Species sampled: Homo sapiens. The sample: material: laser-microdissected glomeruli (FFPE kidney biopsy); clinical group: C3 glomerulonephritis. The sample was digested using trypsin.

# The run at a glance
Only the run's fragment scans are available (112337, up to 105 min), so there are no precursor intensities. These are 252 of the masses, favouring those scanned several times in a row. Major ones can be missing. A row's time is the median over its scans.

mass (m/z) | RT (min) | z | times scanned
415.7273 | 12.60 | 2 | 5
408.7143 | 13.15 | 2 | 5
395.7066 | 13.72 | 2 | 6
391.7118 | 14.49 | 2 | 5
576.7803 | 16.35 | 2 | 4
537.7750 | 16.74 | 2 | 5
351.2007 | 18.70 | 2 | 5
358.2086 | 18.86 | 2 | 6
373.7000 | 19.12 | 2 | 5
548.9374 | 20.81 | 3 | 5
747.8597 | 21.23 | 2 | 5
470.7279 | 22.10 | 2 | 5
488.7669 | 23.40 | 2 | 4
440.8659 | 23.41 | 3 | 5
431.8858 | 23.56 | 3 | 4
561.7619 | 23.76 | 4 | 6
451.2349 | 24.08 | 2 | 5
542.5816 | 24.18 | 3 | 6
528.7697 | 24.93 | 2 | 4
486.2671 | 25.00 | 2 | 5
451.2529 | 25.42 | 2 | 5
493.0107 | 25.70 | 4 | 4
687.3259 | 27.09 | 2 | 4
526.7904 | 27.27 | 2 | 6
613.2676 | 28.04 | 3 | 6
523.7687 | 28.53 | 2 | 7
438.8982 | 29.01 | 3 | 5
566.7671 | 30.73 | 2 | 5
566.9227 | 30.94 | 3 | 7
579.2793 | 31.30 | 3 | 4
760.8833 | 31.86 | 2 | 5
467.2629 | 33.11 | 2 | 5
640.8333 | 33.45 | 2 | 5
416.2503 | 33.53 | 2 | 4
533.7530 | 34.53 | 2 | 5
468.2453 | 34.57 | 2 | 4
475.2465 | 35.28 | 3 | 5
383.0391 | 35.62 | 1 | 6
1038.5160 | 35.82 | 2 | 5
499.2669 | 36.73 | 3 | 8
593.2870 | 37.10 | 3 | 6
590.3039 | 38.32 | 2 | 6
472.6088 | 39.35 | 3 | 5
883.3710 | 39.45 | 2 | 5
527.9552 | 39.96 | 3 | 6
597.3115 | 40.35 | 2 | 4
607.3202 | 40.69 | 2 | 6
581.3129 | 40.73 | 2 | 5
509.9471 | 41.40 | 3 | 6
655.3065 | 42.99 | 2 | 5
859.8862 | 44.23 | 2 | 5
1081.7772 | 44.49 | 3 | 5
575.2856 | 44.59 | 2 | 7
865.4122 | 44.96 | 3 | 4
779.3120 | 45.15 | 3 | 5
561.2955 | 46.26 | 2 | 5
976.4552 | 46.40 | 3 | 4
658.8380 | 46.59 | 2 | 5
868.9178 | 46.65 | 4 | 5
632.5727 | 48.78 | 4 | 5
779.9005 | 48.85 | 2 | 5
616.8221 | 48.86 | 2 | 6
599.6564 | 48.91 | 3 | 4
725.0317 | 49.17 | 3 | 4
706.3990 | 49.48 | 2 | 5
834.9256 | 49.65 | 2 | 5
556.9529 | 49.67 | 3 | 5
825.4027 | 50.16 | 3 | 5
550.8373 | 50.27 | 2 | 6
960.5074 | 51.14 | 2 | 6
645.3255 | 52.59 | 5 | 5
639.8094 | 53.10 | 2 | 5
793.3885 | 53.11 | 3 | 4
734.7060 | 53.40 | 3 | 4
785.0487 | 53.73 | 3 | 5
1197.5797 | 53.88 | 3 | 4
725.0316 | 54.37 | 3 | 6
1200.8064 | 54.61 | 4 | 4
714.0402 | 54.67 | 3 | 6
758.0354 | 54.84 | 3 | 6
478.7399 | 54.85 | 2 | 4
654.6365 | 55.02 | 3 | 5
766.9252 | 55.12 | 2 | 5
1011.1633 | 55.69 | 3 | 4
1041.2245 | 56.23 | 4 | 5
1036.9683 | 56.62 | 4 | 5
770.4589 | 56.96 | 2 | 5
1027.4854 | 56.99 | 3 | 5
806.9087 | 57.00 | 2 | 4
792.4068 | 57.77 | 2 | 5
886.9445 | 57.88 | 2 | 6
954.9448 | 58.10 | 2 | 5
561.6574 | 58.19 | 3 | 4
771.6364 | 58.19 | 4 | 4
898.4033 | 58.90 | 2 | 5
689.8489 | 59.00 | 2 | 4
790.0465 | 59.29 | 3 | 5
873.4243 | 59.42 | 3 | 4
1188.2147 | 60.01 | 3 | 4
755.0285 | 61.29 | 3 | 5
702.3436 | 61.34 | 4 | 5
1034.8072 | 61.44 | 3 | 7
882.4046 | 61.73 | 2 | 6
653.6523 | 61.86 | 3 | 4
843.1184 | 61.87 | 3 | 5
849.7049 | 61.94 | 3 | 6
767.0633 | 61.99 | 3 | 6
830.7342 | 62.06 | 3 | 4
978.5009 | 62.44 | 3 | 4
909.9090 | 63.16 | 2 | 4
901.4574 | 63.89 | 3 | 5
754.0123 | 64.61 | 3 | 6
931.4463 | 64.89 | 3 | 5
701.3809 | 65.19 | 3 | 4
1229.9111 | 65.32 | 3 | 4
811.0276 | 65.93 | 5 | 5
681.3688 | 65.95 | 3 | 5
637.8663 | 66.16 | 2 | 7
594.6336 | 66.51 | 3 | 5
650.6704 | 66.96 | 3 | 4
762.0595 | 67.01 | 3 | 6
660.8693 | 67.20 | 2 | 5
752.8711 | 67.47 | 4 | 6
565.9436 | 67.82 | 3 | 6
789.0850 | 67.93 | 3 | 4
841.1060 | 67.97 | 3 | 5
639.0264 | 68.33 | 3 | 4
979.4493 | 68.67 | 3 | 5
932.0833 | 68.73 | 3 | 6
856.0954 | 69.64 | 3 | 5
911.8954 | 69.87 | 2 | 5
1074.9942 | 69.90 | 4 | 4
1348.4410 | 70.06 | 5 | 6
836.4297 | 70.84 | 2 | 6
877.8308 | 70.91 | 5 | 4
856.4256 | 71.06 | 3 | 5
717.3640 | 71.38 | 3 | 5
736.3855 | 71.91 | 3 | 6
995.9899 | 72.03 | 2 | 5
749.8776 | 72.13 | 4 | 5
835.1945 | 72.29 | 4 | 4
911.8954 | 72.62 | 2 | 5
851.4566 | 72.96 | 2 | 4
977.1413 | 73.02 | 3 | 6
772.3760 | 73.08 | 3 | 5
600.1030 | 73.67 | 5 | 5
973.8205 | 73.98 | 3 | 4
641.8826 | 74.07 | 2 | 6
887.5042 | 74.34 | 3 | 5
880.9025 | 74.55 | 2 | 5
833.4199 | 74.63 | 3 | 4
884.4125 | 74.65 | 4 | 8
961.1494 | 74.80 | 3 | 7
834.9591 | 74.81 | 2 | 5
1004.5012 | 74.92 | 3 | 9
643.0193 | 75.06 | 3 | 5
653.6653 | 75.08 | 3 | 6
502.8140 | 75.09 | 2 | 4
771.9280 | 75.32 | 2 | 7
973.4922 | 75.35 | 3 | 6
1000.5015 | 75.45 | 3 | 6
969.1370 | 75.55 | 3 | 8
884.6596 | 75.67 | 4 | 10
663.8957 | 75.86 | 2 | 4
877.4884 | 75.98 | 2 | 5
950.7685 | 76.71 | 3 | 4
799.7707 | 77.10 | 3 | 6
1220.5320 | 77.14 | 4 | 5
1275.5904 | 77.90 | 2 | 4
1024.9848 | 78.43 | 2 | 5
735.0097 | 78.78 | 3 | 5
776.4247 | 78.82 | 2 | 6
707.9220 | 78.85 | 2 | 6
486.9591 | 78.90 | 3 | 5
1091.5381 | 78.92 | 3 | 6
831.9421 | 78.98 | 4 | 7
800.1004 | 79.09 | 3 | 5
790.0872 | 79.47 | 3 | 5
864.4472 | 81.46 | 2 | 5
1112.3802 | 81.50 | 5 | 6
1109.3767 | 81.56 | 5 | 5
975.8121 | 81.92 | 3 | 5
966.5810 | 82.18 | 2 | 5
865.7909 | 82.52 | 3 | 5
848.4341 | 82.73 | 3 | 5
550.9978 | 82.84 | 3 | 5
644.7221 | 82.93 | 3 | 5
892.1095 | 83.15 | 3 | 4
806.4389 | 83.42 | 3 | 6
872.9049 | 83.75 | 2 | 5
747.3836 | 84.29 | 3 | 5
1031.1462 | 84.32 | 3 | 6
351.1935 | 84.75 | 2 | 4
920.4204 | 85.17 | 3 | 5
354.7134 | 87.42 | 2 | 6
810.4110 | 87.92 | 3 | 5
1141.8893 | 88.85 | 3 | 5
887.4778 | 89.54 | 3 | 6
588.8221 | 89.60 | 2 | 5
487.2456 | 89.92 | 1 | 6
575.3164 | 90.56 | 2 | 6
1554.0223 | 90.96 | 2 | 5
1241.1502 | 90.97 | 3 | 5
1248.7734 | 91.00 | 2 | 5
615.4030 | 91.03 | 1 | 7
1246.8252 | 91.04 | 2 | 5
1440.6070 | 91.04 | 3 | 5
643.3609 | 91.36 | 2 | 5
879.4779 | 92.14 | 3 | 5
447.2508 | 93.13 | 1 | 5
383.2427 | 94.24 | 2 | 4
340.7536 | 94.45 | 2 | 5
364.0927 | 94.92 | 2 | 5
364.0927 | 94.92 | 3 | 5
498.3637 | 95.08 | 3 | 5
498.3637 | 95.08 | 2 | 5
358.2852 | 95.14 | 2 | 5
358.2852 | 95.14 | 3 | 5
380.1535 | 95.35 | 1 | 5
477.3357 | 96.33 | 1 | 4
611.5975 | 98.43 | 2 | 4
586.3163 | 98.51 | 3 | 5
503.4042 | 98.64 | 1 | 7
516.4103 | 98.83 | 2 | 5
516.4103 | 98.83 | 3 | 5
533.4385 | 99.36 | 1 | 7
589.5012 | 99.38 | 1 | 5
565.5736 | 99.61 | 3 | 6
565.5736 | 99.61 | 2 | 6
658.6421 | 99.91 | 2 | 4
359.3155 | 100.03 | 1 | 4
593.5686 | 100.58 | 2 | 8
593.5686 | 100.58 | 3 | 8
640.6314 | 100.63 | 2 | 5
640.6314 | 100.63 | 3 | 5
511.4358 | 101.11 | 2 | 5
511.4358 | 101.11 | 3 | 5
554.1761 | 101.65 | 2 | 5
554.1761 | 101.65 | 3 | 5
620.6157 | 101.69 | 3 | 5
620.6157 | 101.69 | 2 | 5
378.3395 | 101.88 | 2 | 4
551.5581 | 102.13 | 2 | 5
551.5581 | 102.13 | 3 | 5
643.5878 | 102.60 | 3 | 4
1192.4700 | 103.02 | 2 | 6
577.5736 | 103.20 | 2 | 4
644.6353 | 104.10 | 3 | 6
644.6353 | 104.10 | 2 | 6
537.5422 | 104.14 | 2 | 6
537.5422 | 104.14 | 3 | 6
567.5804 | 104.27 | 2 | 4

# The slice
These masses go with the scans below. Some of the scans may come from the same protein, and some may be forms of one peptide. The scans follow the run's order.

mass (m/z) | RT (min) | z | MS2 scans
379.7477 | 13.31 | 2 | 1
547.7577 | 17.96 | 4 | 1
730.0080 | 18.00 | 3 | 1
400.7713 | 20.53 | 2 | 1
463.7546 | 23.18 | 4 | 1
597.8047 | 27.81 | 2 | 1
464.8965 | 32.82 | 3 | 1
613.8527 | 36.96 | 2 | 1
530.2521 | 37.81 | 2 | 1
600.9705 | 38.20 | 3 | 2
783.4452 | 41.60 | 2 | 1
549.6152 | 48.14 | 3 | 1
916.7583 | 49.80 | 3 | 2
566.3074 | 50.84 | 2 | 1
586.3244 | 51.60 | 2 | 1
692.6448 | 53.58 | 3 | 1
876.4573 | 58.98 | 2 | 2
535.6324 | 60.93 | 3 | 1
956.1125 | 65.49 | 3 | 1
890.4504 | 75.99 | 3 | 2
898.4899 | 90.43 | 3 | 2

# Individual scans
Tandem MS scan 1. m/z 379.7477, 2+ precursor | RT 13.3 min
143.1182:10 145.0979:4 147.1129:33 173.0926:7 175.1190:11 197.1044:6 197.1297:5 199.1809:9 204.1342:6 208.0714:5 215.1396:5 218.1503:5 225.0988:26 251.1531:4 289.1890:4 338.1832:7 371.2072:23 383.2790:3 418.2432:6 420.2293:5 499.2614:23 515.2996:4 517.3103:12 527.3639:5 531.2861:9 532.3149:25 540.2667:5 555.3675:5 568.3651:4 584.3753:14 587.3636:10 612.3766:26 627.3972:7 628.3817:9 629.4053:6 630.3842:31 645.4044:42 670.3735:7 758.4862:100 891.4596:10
What each peak is: {"147.11": "y1 +K", "204.13": "y2 +G", "532.31": "y5 +RAT", "645.40": "y6 +L", "383.28": "b3 +ILR", "555.37": "b5 +AT", "612.38": "b6 +G", "515.30": "y5-NH3", "627.40": "y6-H2O", "628.38": "y6-NH3", "199.18": "a2", "527.36": "a5", "758.49": "prec"}
Matches:
  ILRATGK (confidence 0.99)
Protein: Lipoma-preferred partner (LPP, Q93052)
Likely interfering peptide: SHIMAAK, charge 2, m/z 379.20; its peaks: y2 218.15, b2 225.10, y3 289.19, b3 338.18, y4 420.23, y6 670.37

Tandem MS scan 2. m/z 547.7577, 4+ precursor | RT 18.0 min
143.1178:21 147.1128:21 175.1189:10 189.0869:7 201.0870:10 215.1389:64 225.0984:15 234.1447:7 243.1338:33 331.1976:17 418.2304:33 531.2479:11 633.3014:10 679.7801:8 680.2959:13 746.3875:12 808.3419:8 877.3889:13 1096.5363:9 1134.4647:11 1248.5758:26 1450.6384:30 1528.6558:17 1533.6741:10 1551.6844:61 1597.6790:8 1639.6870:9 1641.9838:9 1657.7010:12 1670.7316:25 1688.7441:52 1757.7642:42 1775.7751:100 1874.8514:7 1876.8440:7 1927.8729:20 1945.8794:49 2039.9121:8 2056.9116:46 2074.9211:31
What each peak is: {"147.11": "y1 +K", "234.14": "y2 +S", "331.20": "y3 +P", "418.23": "y4 +S", "1248.58": "y11", "1450.64": "y13 +SD", "1551.68": "y14 +T", "1688.74": "y15 +H", "1775.78": "y16 +S", "1874.85": "y17 +V", "1945.88": "y18 +A", "2074.92": "y19 +E", "243.13": "b2 +LE", "1533.67": "y14-H2O", "1670.73": "y15-H2O", "1757.76": "y16-H2O", "1927.87": "y18-H2O", "2056.91": "y19-H2O", "877.39": "b16-NH3²⁺", "215.14": "a2", "189.09": "int. TS", "201.09": "int. EA", "225.10": "int. SH"}
Matches:
  LEAVSHTSDMHRGYADSPSK (confidence 0.99)
Protein: Adenylyl cyclase-associated protein 1 (CAP1, Q01518)

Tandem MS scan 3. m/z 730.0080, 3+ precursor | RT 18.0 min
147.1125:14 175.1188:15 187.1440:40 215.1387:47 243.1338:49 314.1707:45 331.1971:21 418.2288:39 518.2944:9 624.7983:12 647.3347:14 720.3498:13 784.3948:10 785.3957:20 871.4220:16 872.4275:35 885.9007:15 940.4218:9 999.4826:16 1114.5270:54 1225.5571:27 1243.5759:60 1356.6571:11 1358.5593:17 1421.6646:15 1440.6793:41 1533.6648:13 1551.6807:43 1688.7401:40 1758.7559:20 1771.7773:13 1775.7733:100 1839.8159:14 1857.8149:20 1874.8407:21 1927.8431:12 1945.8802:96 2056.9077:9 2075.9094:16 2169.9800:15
The same neutral mass as scan 2, at another charge and at about the same time. Shared peaks include that scan's y1, y3, y4, y14, y15, y16, y17 and y18.
What each peak is: {"147.11": "y1 +K", "331.20": "y3 +PS", "418.23": "y4 +S", "624.80": "y11²⁺", "1551.68": "y14 +TSD", "1688.74": "y15 +H", "1775.77": "y16 +S", "1874.84": "y17 +V", "1945.88": "y18 +A", "243.13": "b2 +LE", "314.17": "b3 +A", "1421.66": "b13", "885.90": "b16²⁺ +YAD", "1857.81": "b17 +S", "1533.66": "y14-H2O", "1758.76": "y16-NH3", "2056.91": "y19-H2O", "1839.82": "b17-H2O", "215.14": "a2"}
Matches:
  LEAVSHTSDMHRGYADSPSK (confidence 0.99)
Protein: Adenylyl cyclase-associated protein 1 (CAP1, Q01518)
Likely interfering peptide: TLENQSHETLER, charge 2, m/z 728.86; its peaks: y1 175.12, y4 518.29, y5 647.33, y6 784.39, y7 871.42, y8 999.48

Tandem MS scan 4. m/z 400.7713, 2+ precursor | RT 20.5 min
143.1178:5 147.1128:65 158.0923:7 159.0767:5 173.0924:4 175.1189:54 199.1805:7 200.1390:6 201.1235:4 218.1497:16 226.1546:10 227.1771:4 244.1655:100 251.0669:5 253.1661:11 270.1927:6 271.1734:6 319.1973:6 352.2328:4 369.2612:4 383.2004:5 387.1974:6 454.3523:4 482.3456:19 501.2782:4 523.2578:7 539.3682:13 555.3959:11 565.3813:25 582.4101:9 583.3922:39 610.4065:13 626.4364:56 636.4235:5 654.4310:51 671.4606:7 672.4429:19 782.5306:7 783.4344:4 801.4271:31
What each peak is: {"147.11": "y1 +K", "218.15": "y2 +A", "319.20": "y3 +T", "270.19": "b2 +IR", "369.26": "b3 +V", "482.35": "b4 +L", "583.39": "b5 +T", "654.43": "b6 +A", "200.14": "y2-H2O", "201.12": "y2-NH3", "253.17": "b2-NH3", "352.23": "b3-NH3", "565.38": "b5-H2O", "636.42": "b6-H2O", "454.35": "a4", "555.40": "a5", "626.44": "a6"}
Matches:
  IRVLTAK (confidence 0.99)
Protein: Lipoma-preferred partner (LPP, Q93052)

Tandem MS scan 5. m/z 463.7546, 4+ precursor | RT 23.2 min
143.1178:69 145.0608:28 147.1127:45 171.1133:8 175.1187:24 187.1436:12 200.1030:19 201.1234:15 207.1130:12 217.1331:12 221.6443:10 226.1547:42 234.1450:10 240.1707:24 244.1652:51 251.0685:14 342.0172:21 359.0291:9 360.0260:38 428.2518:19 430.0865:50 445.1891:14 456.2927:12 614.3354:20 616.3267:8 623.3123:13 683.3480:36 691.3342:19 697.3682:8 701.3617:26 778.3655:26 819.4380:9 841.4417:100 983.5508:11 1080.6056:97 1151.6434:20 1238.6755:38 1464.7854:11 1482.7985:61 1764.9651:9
What each peak is: {"147.11": "y1 +K", "244.17": "y2 +P", "428.25": "y4 +PS", "616.33": "y6 +TS", "841.44": "y8 +PQ", "983.55": "y9 +K[Methyl]", "1080.61": "y10 +P", "1151.64": "y11 +A", "1238.68": "y12 +S", "1482.80": "y14 +PF", "1764.97": "y17 +GPK", "145.06": "b2 +SG", "614.34": "b6", "701.36": "b7 +S", "226.15": "y2-H2O", "1464.79": "y14-H2O", "683.35": "b7-H2O", "240.17": "int. PK[Methyl]"}
Matches:
  SGPKPFSAPK[Methyl]PQTSPSPK (confidence 0.90)
Protein: Adenylyl cyclase-associated protein 1 (CAP1, Q01518)

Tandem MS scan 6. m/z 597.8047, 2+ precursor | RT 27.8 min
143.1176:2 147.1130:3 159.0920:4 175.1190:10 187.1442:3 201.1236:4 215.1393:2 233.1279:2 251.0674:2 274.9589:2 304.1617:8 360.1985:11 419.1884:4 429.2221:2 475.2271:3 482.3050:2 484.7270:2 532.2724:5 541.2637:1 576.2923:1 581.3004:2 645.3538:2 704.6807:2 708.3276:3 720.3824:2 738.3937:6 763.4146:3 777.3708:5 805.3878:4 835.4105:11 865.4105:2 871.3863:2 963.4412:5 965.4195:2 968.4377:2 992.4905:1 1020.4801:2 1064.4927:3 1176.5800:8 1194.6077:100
What each peak is: {"175.12": "y1 +R", "360.20": "y3 +GQ", "475.23": "y4 +N[Deamidated]", "541.26": "y8²⁺", "215.14": "b2 +IT", "720.38": "b5 +WYR", "835.41": "b6 +N[Deamidated]", "1020.48": "b8 +GQ", "777.37": "y6-NH3", "963.44": "y7-NH3", "1064.49": "y8-NH3", "187.14": "a2", "992.49": "a8", "1194.61": "prec", "159.09": "Imm-W"}
Matches:
  ITWYRN[Deamidated]GQR (confidence 0.99)
Protein: Basal cell adhesion molecule (BCAM, P50895)

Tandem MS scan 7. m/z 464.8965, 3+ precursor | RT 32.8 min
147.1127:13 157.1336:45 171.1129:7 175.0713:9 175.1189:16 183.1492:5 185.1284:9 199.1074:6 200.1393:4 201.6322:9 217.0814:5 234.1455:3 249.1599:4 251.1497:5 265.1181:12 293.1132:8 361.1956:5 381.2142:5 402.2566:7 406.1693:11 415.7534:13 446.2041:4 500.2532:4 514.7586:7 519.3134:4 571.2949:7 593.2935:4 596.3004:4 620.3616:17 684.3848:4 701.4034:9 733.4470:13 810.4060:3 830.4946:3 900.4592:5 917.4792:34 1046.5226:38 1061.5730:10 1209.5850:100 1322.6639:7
What each peak is: {"147.11": "y1 +K", "381.21": "y3 +SF", "593.29": "y5 +PD", "1061.57": "y9", "175.07": "a2"}
Matches:
  DSEAQRLPDSFK (confidence 0.90)
Protein: Stomatin (STOM, P27105)

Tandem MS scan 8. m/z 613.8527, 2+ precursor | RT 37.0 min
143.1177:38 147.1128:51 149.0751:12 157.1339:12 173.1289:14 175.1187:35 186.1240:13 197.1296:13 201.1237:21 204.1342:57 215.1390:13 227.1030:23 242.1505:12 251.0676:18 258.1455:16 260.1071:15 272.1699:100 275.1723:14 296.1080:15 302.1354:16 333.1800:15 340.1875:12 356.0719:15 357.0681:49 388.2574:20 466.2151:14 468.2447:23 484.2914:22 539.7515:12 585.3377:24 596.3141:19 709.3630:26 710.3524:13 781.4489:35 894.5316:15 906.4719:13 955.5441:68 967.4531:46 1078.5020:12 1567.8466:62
What each peak is: {"147.11": "y1 +K", "204.13": "y2 +G", "333.18": "y3 +E", "955.54": "y9", "781.45": "b7", "894.53": "b8 +L", "186.12": "y2-H2O"}
Matches:
  K[Methyl]EPAVLELEGK (confidence 0.90)
Protein: Adenylyl cyclase-associated protein 1 (CAP1, Q01518)

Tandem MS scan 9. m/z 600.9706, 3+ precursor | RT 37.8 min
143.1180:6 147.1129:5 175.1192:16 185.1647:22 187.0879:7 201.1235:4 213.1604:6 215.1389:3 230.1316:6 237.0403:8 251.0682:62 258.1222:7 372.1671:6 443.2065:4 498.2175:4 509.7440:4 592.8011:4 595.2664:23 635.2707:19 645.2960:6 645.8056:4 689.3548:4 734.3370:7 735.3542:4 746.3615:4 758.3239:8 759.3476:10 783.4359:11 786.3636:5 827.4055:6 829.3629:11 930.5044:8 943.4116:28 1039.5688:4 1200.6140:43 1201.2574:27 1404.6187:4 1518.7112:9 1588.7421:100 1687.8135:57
What each peak is: {"175.12": "y1 +R", "498.22": "y3 +C[Carbamidomethyl]Y", "635.27": "y4 +H", "734.34": "y5 +V", "509.74": "y7²⁺ +FH", "645.30": "y9²⁺ +RD", "1404.62": "y10 +D", "759.35": "y11²⁺ +L", "1588.74": "y12 +A", "1687.81": "y13 +V", "213.16": "b2 +IV", "783.44": "b7", "930.50": "b8 +F", "786.36": "y12-NH3²⁺", "185.16": "a2"}
Matches:
  IVALDRDFHVHC[Carbamidomethyl]YR (confidence 0.99)
Protein: Lipoma-preferred partner (LPP, Q93052)

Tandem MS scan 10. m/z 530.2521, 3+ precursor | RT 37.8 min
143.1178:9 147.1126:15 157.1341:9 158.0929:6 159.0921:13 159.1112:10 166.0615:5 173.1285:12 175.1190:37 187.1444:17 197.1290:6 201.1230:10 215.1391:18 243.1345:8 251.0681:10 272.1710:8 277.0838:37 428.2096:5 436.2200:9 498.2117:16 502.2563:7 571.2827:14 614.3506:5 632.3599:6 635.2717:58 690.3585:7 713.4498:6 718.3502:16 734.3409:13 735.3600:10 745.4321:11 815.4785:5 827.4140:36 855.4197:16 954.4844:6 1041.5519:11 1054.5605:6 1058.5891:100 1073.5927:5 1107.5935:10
Relative to scan 9, the neutral mass is about 212.16 Da lighter. Recurring here: scan 9's y1, y3, y4 and y5. Shifted by that mass: scan 9's b7 to 571.28 (b5 here), b8 to 718.35 (b6 here).
What each peak is: {"175.12": "y1 +R", "498.21": "y3 +C[Carbamidomethyl]Y", "635.27": "y4 +H", "734.34": "y5 +V", "571.28": "b5", "718.35": "b6 +F", "855.42": "b7 +H", "428.21": "b7²⁺", "954.48": "b8 +V", "158.09": "y1-NH3", "157.13": "a2", "690.36": "a6", "827.41": "a7"}
Matches:
  ALDRDFHVHC[Carbamidomethyl]YR (confidence 0.99)
Protein: Lipoma-preferred partner (LPP, Q93052)

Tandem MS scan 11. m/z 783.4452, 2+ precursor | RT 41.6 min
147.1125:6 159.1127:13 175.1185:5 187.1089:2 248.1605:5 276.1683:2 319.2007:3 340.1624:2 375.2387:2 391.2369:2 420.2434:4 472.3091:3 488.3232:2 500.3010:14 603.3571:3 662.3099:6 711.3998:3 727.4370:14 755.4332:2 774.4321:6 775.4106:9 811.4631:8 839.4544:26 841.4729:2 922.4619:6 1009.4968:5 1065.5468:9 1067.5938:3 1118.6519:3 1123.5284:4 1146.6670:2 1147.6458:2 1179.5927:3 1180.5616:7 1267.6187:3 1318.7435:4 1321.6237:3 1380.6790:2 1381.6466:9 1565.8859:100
What each peak is: {"147.11": "y1 +K", "248.16": "y2 +T", "319.20": "y3 +A", "420.24": "y4 +T", "727.44": "y7 +PPL", "500.30": "b4", "711.40": "b6 +PN", "839.45": "b7 +Q", "1146.67": "b10 +PPL", "1318.74": "b12 +TA", "472.31": "a4", "811.46": "a7", "1118.65": "a10", "774.43": "prec-H2O²⁺", "1565.89": "prec", "340.16": "int. PNQ"}
Matches:
  RMVIPNQPPLTATK (confidence 0.99)
Protein: Lipoma-preferred partner (LPP, Q93052)

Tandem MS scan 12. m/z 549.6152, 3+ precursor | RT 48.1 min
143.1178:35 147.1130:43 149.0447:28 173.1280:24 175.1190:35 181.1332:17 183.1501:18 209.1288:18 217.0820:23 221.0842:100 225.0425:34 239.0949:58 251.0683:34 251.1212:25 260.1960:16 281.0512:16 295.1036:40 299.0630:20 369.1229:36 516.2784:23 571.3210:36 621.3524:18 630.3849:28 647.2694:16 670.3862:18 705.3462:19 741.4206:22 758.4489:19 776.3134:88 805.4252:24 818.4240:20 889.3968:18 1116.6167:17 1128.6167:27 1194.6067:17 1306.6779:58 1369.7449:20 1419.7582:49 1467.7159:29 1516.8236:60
What each peak is: {"147.11": "y1 +K", "260.20": "y2 +L", "630.38": "y5 +EIQ", "758.45": "y6 +Q", "647.27": "b5", "776.31": "b6 +E", "889.40": "b7 +L", "741.42": "y6-NH3", "217.08": "a2"}
Matches:
  DEEK[Methyl]MELQEIQLK (confidence 0.55)
  DEE[Methyl]KMELQEIQLK (confidence 0.10)
  DEE[Methyl]KMEIQEIQLK (confidence 0.10)
  DE[Methyl]EKMELQEIQLK (confidence 0.10)
  something else (confidence 0.15)
Protein: Tropomyosin alpha-1 chain (TPM1, P09493) (or a close relative), if the peptide is right

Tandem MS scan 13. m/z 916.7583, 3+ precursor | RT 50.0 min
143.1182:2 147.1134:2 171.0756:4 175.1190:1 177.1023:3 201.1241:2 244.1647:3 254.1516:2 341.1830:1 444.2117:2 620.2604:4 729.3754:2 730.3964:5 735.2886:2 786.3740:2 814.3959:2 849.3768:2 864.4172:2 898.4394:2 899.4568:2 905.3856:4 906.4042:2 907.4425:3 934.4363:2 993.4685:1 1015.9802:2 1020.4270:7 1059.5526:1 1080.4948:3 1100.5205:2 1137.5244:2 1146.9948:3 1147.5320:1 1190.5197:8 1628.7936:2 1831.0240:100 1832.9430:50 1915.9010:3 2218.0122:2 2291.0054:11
What each peak is: {"147.11": "y1 +K", "244.16": "y2 +P", "1915.90": "y18", "1015.98": "y19²⁺ +D", "1080.49": "y20²⁺ +E", "2291.01": "y21 +M", "906.40": "y17-NH3²⁺", "254.15": "b3-H2O", "341.18": "b4-H2O"}
Matches:
  GTLSVMEDSAQEIATC[Carbamidomethyl]NSRN[Deamidated]GNPAPK (confidence 0.30)
  GTLSVMEDSAQ[Deamidated]EIATC[Carbamidomethyl]NSRNGNPAPK (confidence 0.15)
  something else (confidence 0.55)
The fragments leave the site open.
Protein: Basal cell adhesion molecule (BCAM, P50895), if the peptide is right

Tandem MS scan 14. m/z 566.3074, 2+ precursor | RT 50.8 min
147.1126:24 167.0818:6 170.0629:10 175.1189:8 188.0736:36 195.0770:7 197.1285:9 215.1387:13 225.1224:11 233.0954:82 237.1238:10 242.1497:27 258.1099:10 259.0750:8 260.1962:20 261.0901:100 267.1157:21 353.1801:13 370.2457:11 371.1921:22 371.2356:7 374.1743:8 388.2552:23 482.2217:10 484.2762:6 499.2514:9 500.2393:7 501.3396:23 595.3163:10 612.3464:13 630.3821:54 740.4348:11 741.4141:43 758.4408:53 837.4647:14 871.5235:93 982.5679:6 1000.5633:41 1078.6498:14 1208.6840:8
What each peak is: {"147.11": "y1 +K", "260.20": "y2 +L", "388.26": "y3 +Q", "501.34": "y4 +I", "630.38": "y5 +E", "758.44": "y6 +Q", "871.52": "y7 +L", "1000.56": "y8 +E", "261.09": "b2 +ME", "374.17": "b3 +L", "370.25": "y3-H2O", "740.43": "y6-H2O", "741.41": "y6-NH3", "233.10": "a2", "242.15": "int. LQ", "258.11": "int. QE", "353.18": "int. ELQ-H2O", "371.19": "int. ELQ", "484.28": "int. LQEI", "499.25": "int. QEIQ"}
Matches:
  MELQEIQLK (confidence 0.50)
  MEIQEIQLK (confidence 0.50)
Mass alone cannot separate the I and L versions.
Protein: Tropomyosin alpha-1 chain (TPM1, P09493) (or a close relative)

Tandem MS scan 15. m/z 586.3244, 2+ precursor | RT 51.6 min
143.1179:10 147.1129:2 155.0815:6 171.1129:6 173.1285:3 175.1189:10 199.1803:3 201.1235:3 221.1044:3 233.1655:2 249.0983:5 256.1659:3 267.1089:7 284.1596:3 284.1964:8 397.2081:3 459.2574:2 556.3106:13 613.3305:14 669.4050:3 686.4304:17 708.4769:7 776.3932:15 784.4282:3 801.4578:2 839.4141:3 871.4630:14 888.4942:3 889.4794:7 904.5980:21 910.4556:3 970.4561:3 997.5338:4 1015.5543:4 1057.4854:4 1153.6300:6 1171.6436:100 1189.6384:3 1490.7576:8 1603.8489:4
What each peak is: {"175.12": "y1 +R", "686.43": "y5", "801.46": "y6 +D", "888.49": "y7 +S", "284.16": "b3 +[Acetyl]-AGL", "997.53": "b9", "669.41": "y5-NH3", "784.43": "y6-NH3", "871.46": "y7-NH3", "256.17": "a3", "1171.64": "prec"}
Matches:
  [Acetyl]-AGLSDLELRR (confidence 0.90)
Protein: LEM domain-containing protein 2 (LEMD2, Q8NC56)

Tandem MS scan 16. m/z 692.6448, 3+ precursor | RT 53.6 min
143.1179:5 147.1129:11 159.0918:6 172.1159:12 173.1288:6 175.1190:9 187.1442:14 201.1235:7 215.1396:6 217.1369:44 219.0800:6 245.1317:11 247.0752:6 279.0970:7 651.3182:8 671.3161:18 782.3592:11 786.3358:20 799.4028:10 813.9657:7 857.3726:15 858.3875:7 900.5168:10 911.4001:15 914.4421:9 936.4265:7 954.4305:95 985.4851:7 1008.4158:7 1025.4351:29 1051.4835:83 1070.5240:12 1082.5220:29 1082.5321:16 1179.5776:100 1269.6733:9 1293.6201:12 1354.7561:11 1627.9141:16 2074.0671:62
What each peak is: {"175.12": "y1 +R", "671.32": "y5", "786.34": "y6 +D", "857.37": "y7 +A", "954.43": "y8 +P", "1051.48": "y9 +P", "651.32": "b5", "782.36": "b6 +M", "911.40": "b7 +E", "1025.44": "b8 +N", "936.43": "y8-H2O", "1008.42": "b8-NH3", "217.14": "int. ML-CO", "219.08": "int. DM-CO", "245.13": "int. ML", "247.08": "int. DM", "279.10": "int. YD"}
Matches:
  KMLYDMENPPADEYFGR (confidence 0.99)
Protein: Lipoma-preferred partner (LPP, Q93052)

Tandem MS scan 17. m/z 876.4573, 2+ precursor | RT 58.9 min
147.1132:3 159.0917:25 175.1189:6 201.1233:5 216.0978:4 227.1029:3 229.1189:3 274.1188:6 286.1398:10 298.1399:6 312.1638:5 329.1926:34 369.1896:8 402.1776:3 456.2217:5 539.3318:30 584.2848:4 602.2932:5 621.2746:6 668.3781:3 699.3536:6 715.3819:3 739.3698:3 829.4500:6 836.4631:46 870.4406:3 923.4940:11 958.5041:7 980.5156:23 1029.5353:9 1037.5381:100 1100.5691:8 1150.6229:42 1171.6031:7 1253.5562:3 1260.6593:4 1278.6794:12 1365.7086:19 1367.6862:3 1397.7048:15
What each peak is: {"175.12": "y1 +R", "329.19": "y3 +PG", "539.33": "y5 +PI", "668.38": "y6 +E", "836.46": "y8 +PA", "923.49": "y9 +S", "980.52": "y10 +G", "1037.54": "y11 +G", "1150.62": "y12 +L", "1278.68": "y13 +Q", "1365.71": "y14 +S", "201.12": "b2 +LS", "602.29": "b5 +WSQ", "715.38": "b6 +L", "312.16": "y3-NH3", "1260.66": "y13-H2O", "369.19": "b3-H2O", "456.22": "b4-H2O", "584.28": "b5-H2O", "216.10": "int. SQ", "227.10": "int. EP", "274.12": "int. SW", "298.14": "int. PAE", "402.18": "int. WSQ", "159.09": "Imm-W"}
Matches:
  LSWSQLGGSPAEPIPGR (confidence 0.99)
Protein: Basal cell adhesion molecule (BCAM, P50895)

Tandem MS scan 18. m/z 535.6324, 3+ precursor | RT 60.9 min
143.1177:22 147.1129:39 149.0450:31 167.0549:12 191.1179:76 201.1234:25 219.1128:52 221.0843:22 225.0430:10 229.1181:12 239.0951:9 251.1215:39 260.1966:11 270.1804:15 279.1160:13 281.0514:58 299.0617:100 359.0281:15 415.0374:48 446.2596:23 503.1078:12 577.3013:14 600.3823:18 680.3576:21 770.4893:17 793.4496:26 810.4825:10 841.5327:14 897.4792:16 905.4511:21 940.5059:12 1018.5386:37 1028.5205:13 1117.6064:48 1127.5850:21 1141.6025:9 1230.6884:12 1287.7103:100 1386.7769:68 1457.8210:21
What each peak is: {"147.11": "y1 +K", "260.20": "y2 +I", "577.30": "y5 +GEM", "905.45": "y8 +GRN[Deamidated]", "1018.54": "y9 +I", "1117.61": "y10 +V", "1230.69": "y11 +I", "1287.71": "y12 +G", "1386.78": "y13 +V", "1457.82": "y14 +A", "219.11": "b2 +FA", "191.12": "a2", "270.18": "int. VGI"}
Matches:
  FAVGIVIGRN[Deamidated]GEMIK (confidence 0.98)
Protein: Far upstream element-binding protein 1 (FUBP1, Q96AE4) (or a close relative)

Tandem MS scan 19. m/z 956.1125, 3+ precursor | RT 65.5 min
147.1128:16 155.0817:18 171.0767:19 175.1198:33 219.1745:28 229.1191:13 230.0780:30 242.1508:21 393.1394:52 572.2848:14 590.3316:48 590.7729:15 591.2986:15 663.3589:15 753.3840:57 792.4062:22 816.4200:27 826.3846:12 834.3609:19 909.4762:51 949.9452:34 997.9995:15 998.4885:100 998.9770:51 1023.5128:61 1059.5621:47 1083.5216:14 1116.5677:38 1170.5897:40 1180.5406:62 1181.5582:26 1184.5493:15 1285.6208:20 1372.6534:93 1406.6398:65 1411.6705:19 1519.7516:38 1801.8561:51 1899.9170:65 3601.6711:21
What each peak is: {"175.12": "y1 +R", "572.28": "y5", "1180.54": "y11", "590.77": "y11²⁺", "1406.64": "y13 +PE", "1801.86": "y17", "949.95": "y18²⁺ +P", "998.49": "y19²⁺ +P", "590.33": "int. PPPGLQ"}
Matches:
  GGMDYAYIPPPGLQPEPGYGYAPN[Deamidated]QGR (confidence 0.65)
  GGMDYAYIPPPGLQPEPGYGYAPNQ[Deamidated]GR (confidence 0.20)
  something else (confidence 0.15)
The fragments leave the site open.
Protein: Lipoma-preferred partner (LPP, Q93052)

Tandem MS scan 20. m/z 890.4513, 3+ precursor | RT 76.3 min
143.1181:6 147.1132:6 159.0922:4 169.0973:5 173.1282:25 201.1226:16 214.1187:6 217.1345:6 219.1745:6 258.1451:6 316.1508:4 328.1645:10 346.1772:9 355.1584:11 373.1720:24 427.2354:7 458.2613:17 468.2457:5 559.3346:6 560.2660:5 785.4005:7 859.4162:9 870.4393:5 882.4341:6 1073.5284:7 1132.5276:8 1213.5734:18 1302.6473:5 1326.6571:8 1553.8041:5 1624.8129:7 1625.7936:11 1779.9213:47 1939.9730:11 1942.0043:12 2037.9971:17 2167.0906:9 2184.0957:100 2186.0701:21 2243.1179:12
What each peak is: {"147.11": "y1 +K", "559.33": "y4 +FHK", "1213.57": "y9", "1326.66": "y10 +I", "1553.80": "y13 +GGL", "1624.81": "y14 +A", "870.44": "y15²⁺ +D", "1939.97": "y17 +TV", "2184.10": "y19 +PF", "201.12": "b2 +SL", "316.15": "b3 +D", "373.17": "b4 +G", "785.40": "y6-H2O", "2167.09": "y19-NH3", "355.16": "b4-H2O", "468.25": "b5-H2O", "173.13": "a2", "328.16": "int. PFT-H2O", "346.18": "int. PFT"}
Matches:
  SLDGIPFTVDAGGLIHC[Carbamidomethyl]IEDFHKK (confidence 0.99)
Protein: Lipoma-preferred partner (LPP, Q93052)

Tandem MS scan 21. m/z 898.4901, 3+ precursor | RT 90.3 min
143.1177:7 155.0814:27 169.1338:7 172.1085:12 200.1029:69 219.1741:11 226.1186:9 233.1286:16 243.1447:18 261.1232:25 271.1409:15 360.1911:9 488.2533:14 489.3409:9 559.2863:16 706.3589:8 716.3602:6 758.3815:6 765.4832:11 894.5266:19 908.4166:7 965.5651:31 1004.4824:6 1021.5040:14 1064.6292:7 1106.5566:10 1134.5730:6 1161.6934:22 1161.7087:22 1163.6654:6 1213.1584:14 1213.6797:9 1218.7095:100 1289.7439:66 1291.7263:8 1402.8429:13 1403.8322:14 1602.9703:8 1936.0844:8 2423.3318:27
What each peak is: {"489.34": "y4", "765.48": "y6 +YL", "894.53": "y7 +E", "965.57": "y8 +A", "1064.63": "y9 +V", "1161.69": "y10 +P", "1218.71": "y11 +G", "1289.74": "y12 +A", "1402.84": "y13 +L", "1602.97": "y15 +SL", "1936.08": "y18 +AFD", "2423.33": "y22", "200.10": "b3 +AGA", "271.14": "b4 +A", "758.38": "b8", "172.11": "a3", "243.14": "a4", "155.08": "int. GP", "226.12": "int. AGP", "233.13": "int. PY-CO", "261.12": "int. PY", "360.19": "int. PYV", "488.25": "int. PYVQ", "559.29": "int. PYVQA", "706.36": "int. PYVQAF"}
Matches:
  AGAAPYVQAFDSLLAGPVAEYLK[Methyl]ISK (confidence 0.60)
  AGAAPYVQAFDSLLAGPVAEYLKISK[Methyl] (confidence 0.30)
  something else (confidence 0.10)
The fragments leave the site open.
Protein: Adenylyl cyclase-associated protein 1 (CAP1, Q01518)

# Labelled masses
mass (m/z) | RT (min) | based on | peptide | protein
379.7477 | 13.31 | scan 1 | ILRATGK | LPP
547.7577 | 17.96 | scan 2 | LEAVSHTSDMHRGYADSPSK | CAP1
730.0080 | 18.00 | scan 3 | LEAVSHTSDMHRGYADSPSK | CAP1
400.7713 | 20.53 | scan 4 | IRVLTAK | LPP
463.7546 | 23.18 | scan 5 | SGPKPFSAPK[Methyl]PQTSPSPK | CAP1
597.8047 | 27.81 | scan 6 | ITWYRN[Deamidated]GQR | BCAM
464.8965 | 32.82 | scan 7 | DSEAQRLPDSFK | STOM
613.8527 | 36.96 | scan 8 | K[Methyl]EPAVLELEGK | CAP1
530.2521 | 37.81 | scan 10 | ALDRDFHVHC[Carbamidomethyl]YR | LPP
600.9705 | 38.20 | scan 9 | IVALDRDFHVHC[Carbamidomethyl]YR | LPP
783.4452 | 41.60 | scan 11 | RMVIPNQPPLTATK | LPP
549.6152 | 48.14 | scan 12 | DEEK[Methyl]MELQEIQLK (uncertain) | TPM1 (or a close relative), if the peptide is right
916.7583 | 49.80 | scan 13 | GTLSVMEDSAQEIATC[Carbamidomethyl]NSRN[Deamidated]GNPAPK (only a guess) | BCAM, if the peptide is right
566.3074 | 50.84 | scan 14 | MELQEIQLK (I or L uncertain) | TPM1 (or a close relative)
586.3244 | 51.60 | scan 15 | [Acetyl]-AGLSDLELRR | LEMD2
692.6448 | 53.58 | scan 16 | KMLYDMENPPADEYFGR | LPP
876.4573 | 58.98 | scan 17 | LSWSQLGGSPAEPIPGR | BCAM
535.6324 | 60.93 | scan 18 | FAVGIVIGRN[Deamidated]GEMIK | FUBP1 (or a close relative)
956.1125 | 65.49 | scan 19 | GGMDYAYIPPPGLQPEPGYGYAPN[Deamidated]QGR (site uncertain) | LPP
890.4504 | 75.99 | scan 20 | SLDGIPFTVDAGGLIHC[Carbamidomethyl]IEDFHKK | LPP
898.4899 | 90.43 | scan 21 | AGAAPYVQAFDSLLAGPVAEYLK[Methyl]ISK (site uncertain) | CAP1

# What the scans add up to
- Scans 1, 4, 9, 10, 11, 16, 19 and 20: 8 peptides of Lipoma-preferred partner (LPP, Q93052). These scans cover residues 163-176, 269-295, 399-415, 487-493, 508-531, 555-568 and 601-607 of its 612 residues.
- Scans 2, 3, 5, 8 and 21: 4 peptides of Adenylyl cyclase-associated protein 1 (CAP1, Q01518). These scans cover residues 18-63, 295-312 and 317-327 of its 475 residues.
- Scans 6 and 17: 2 peptides of Basal cell adhesion molecule (BCAM, P50895). These scans cover residues 183-191 and 483-499 of its 628 residues. Scan 13 may belong here too.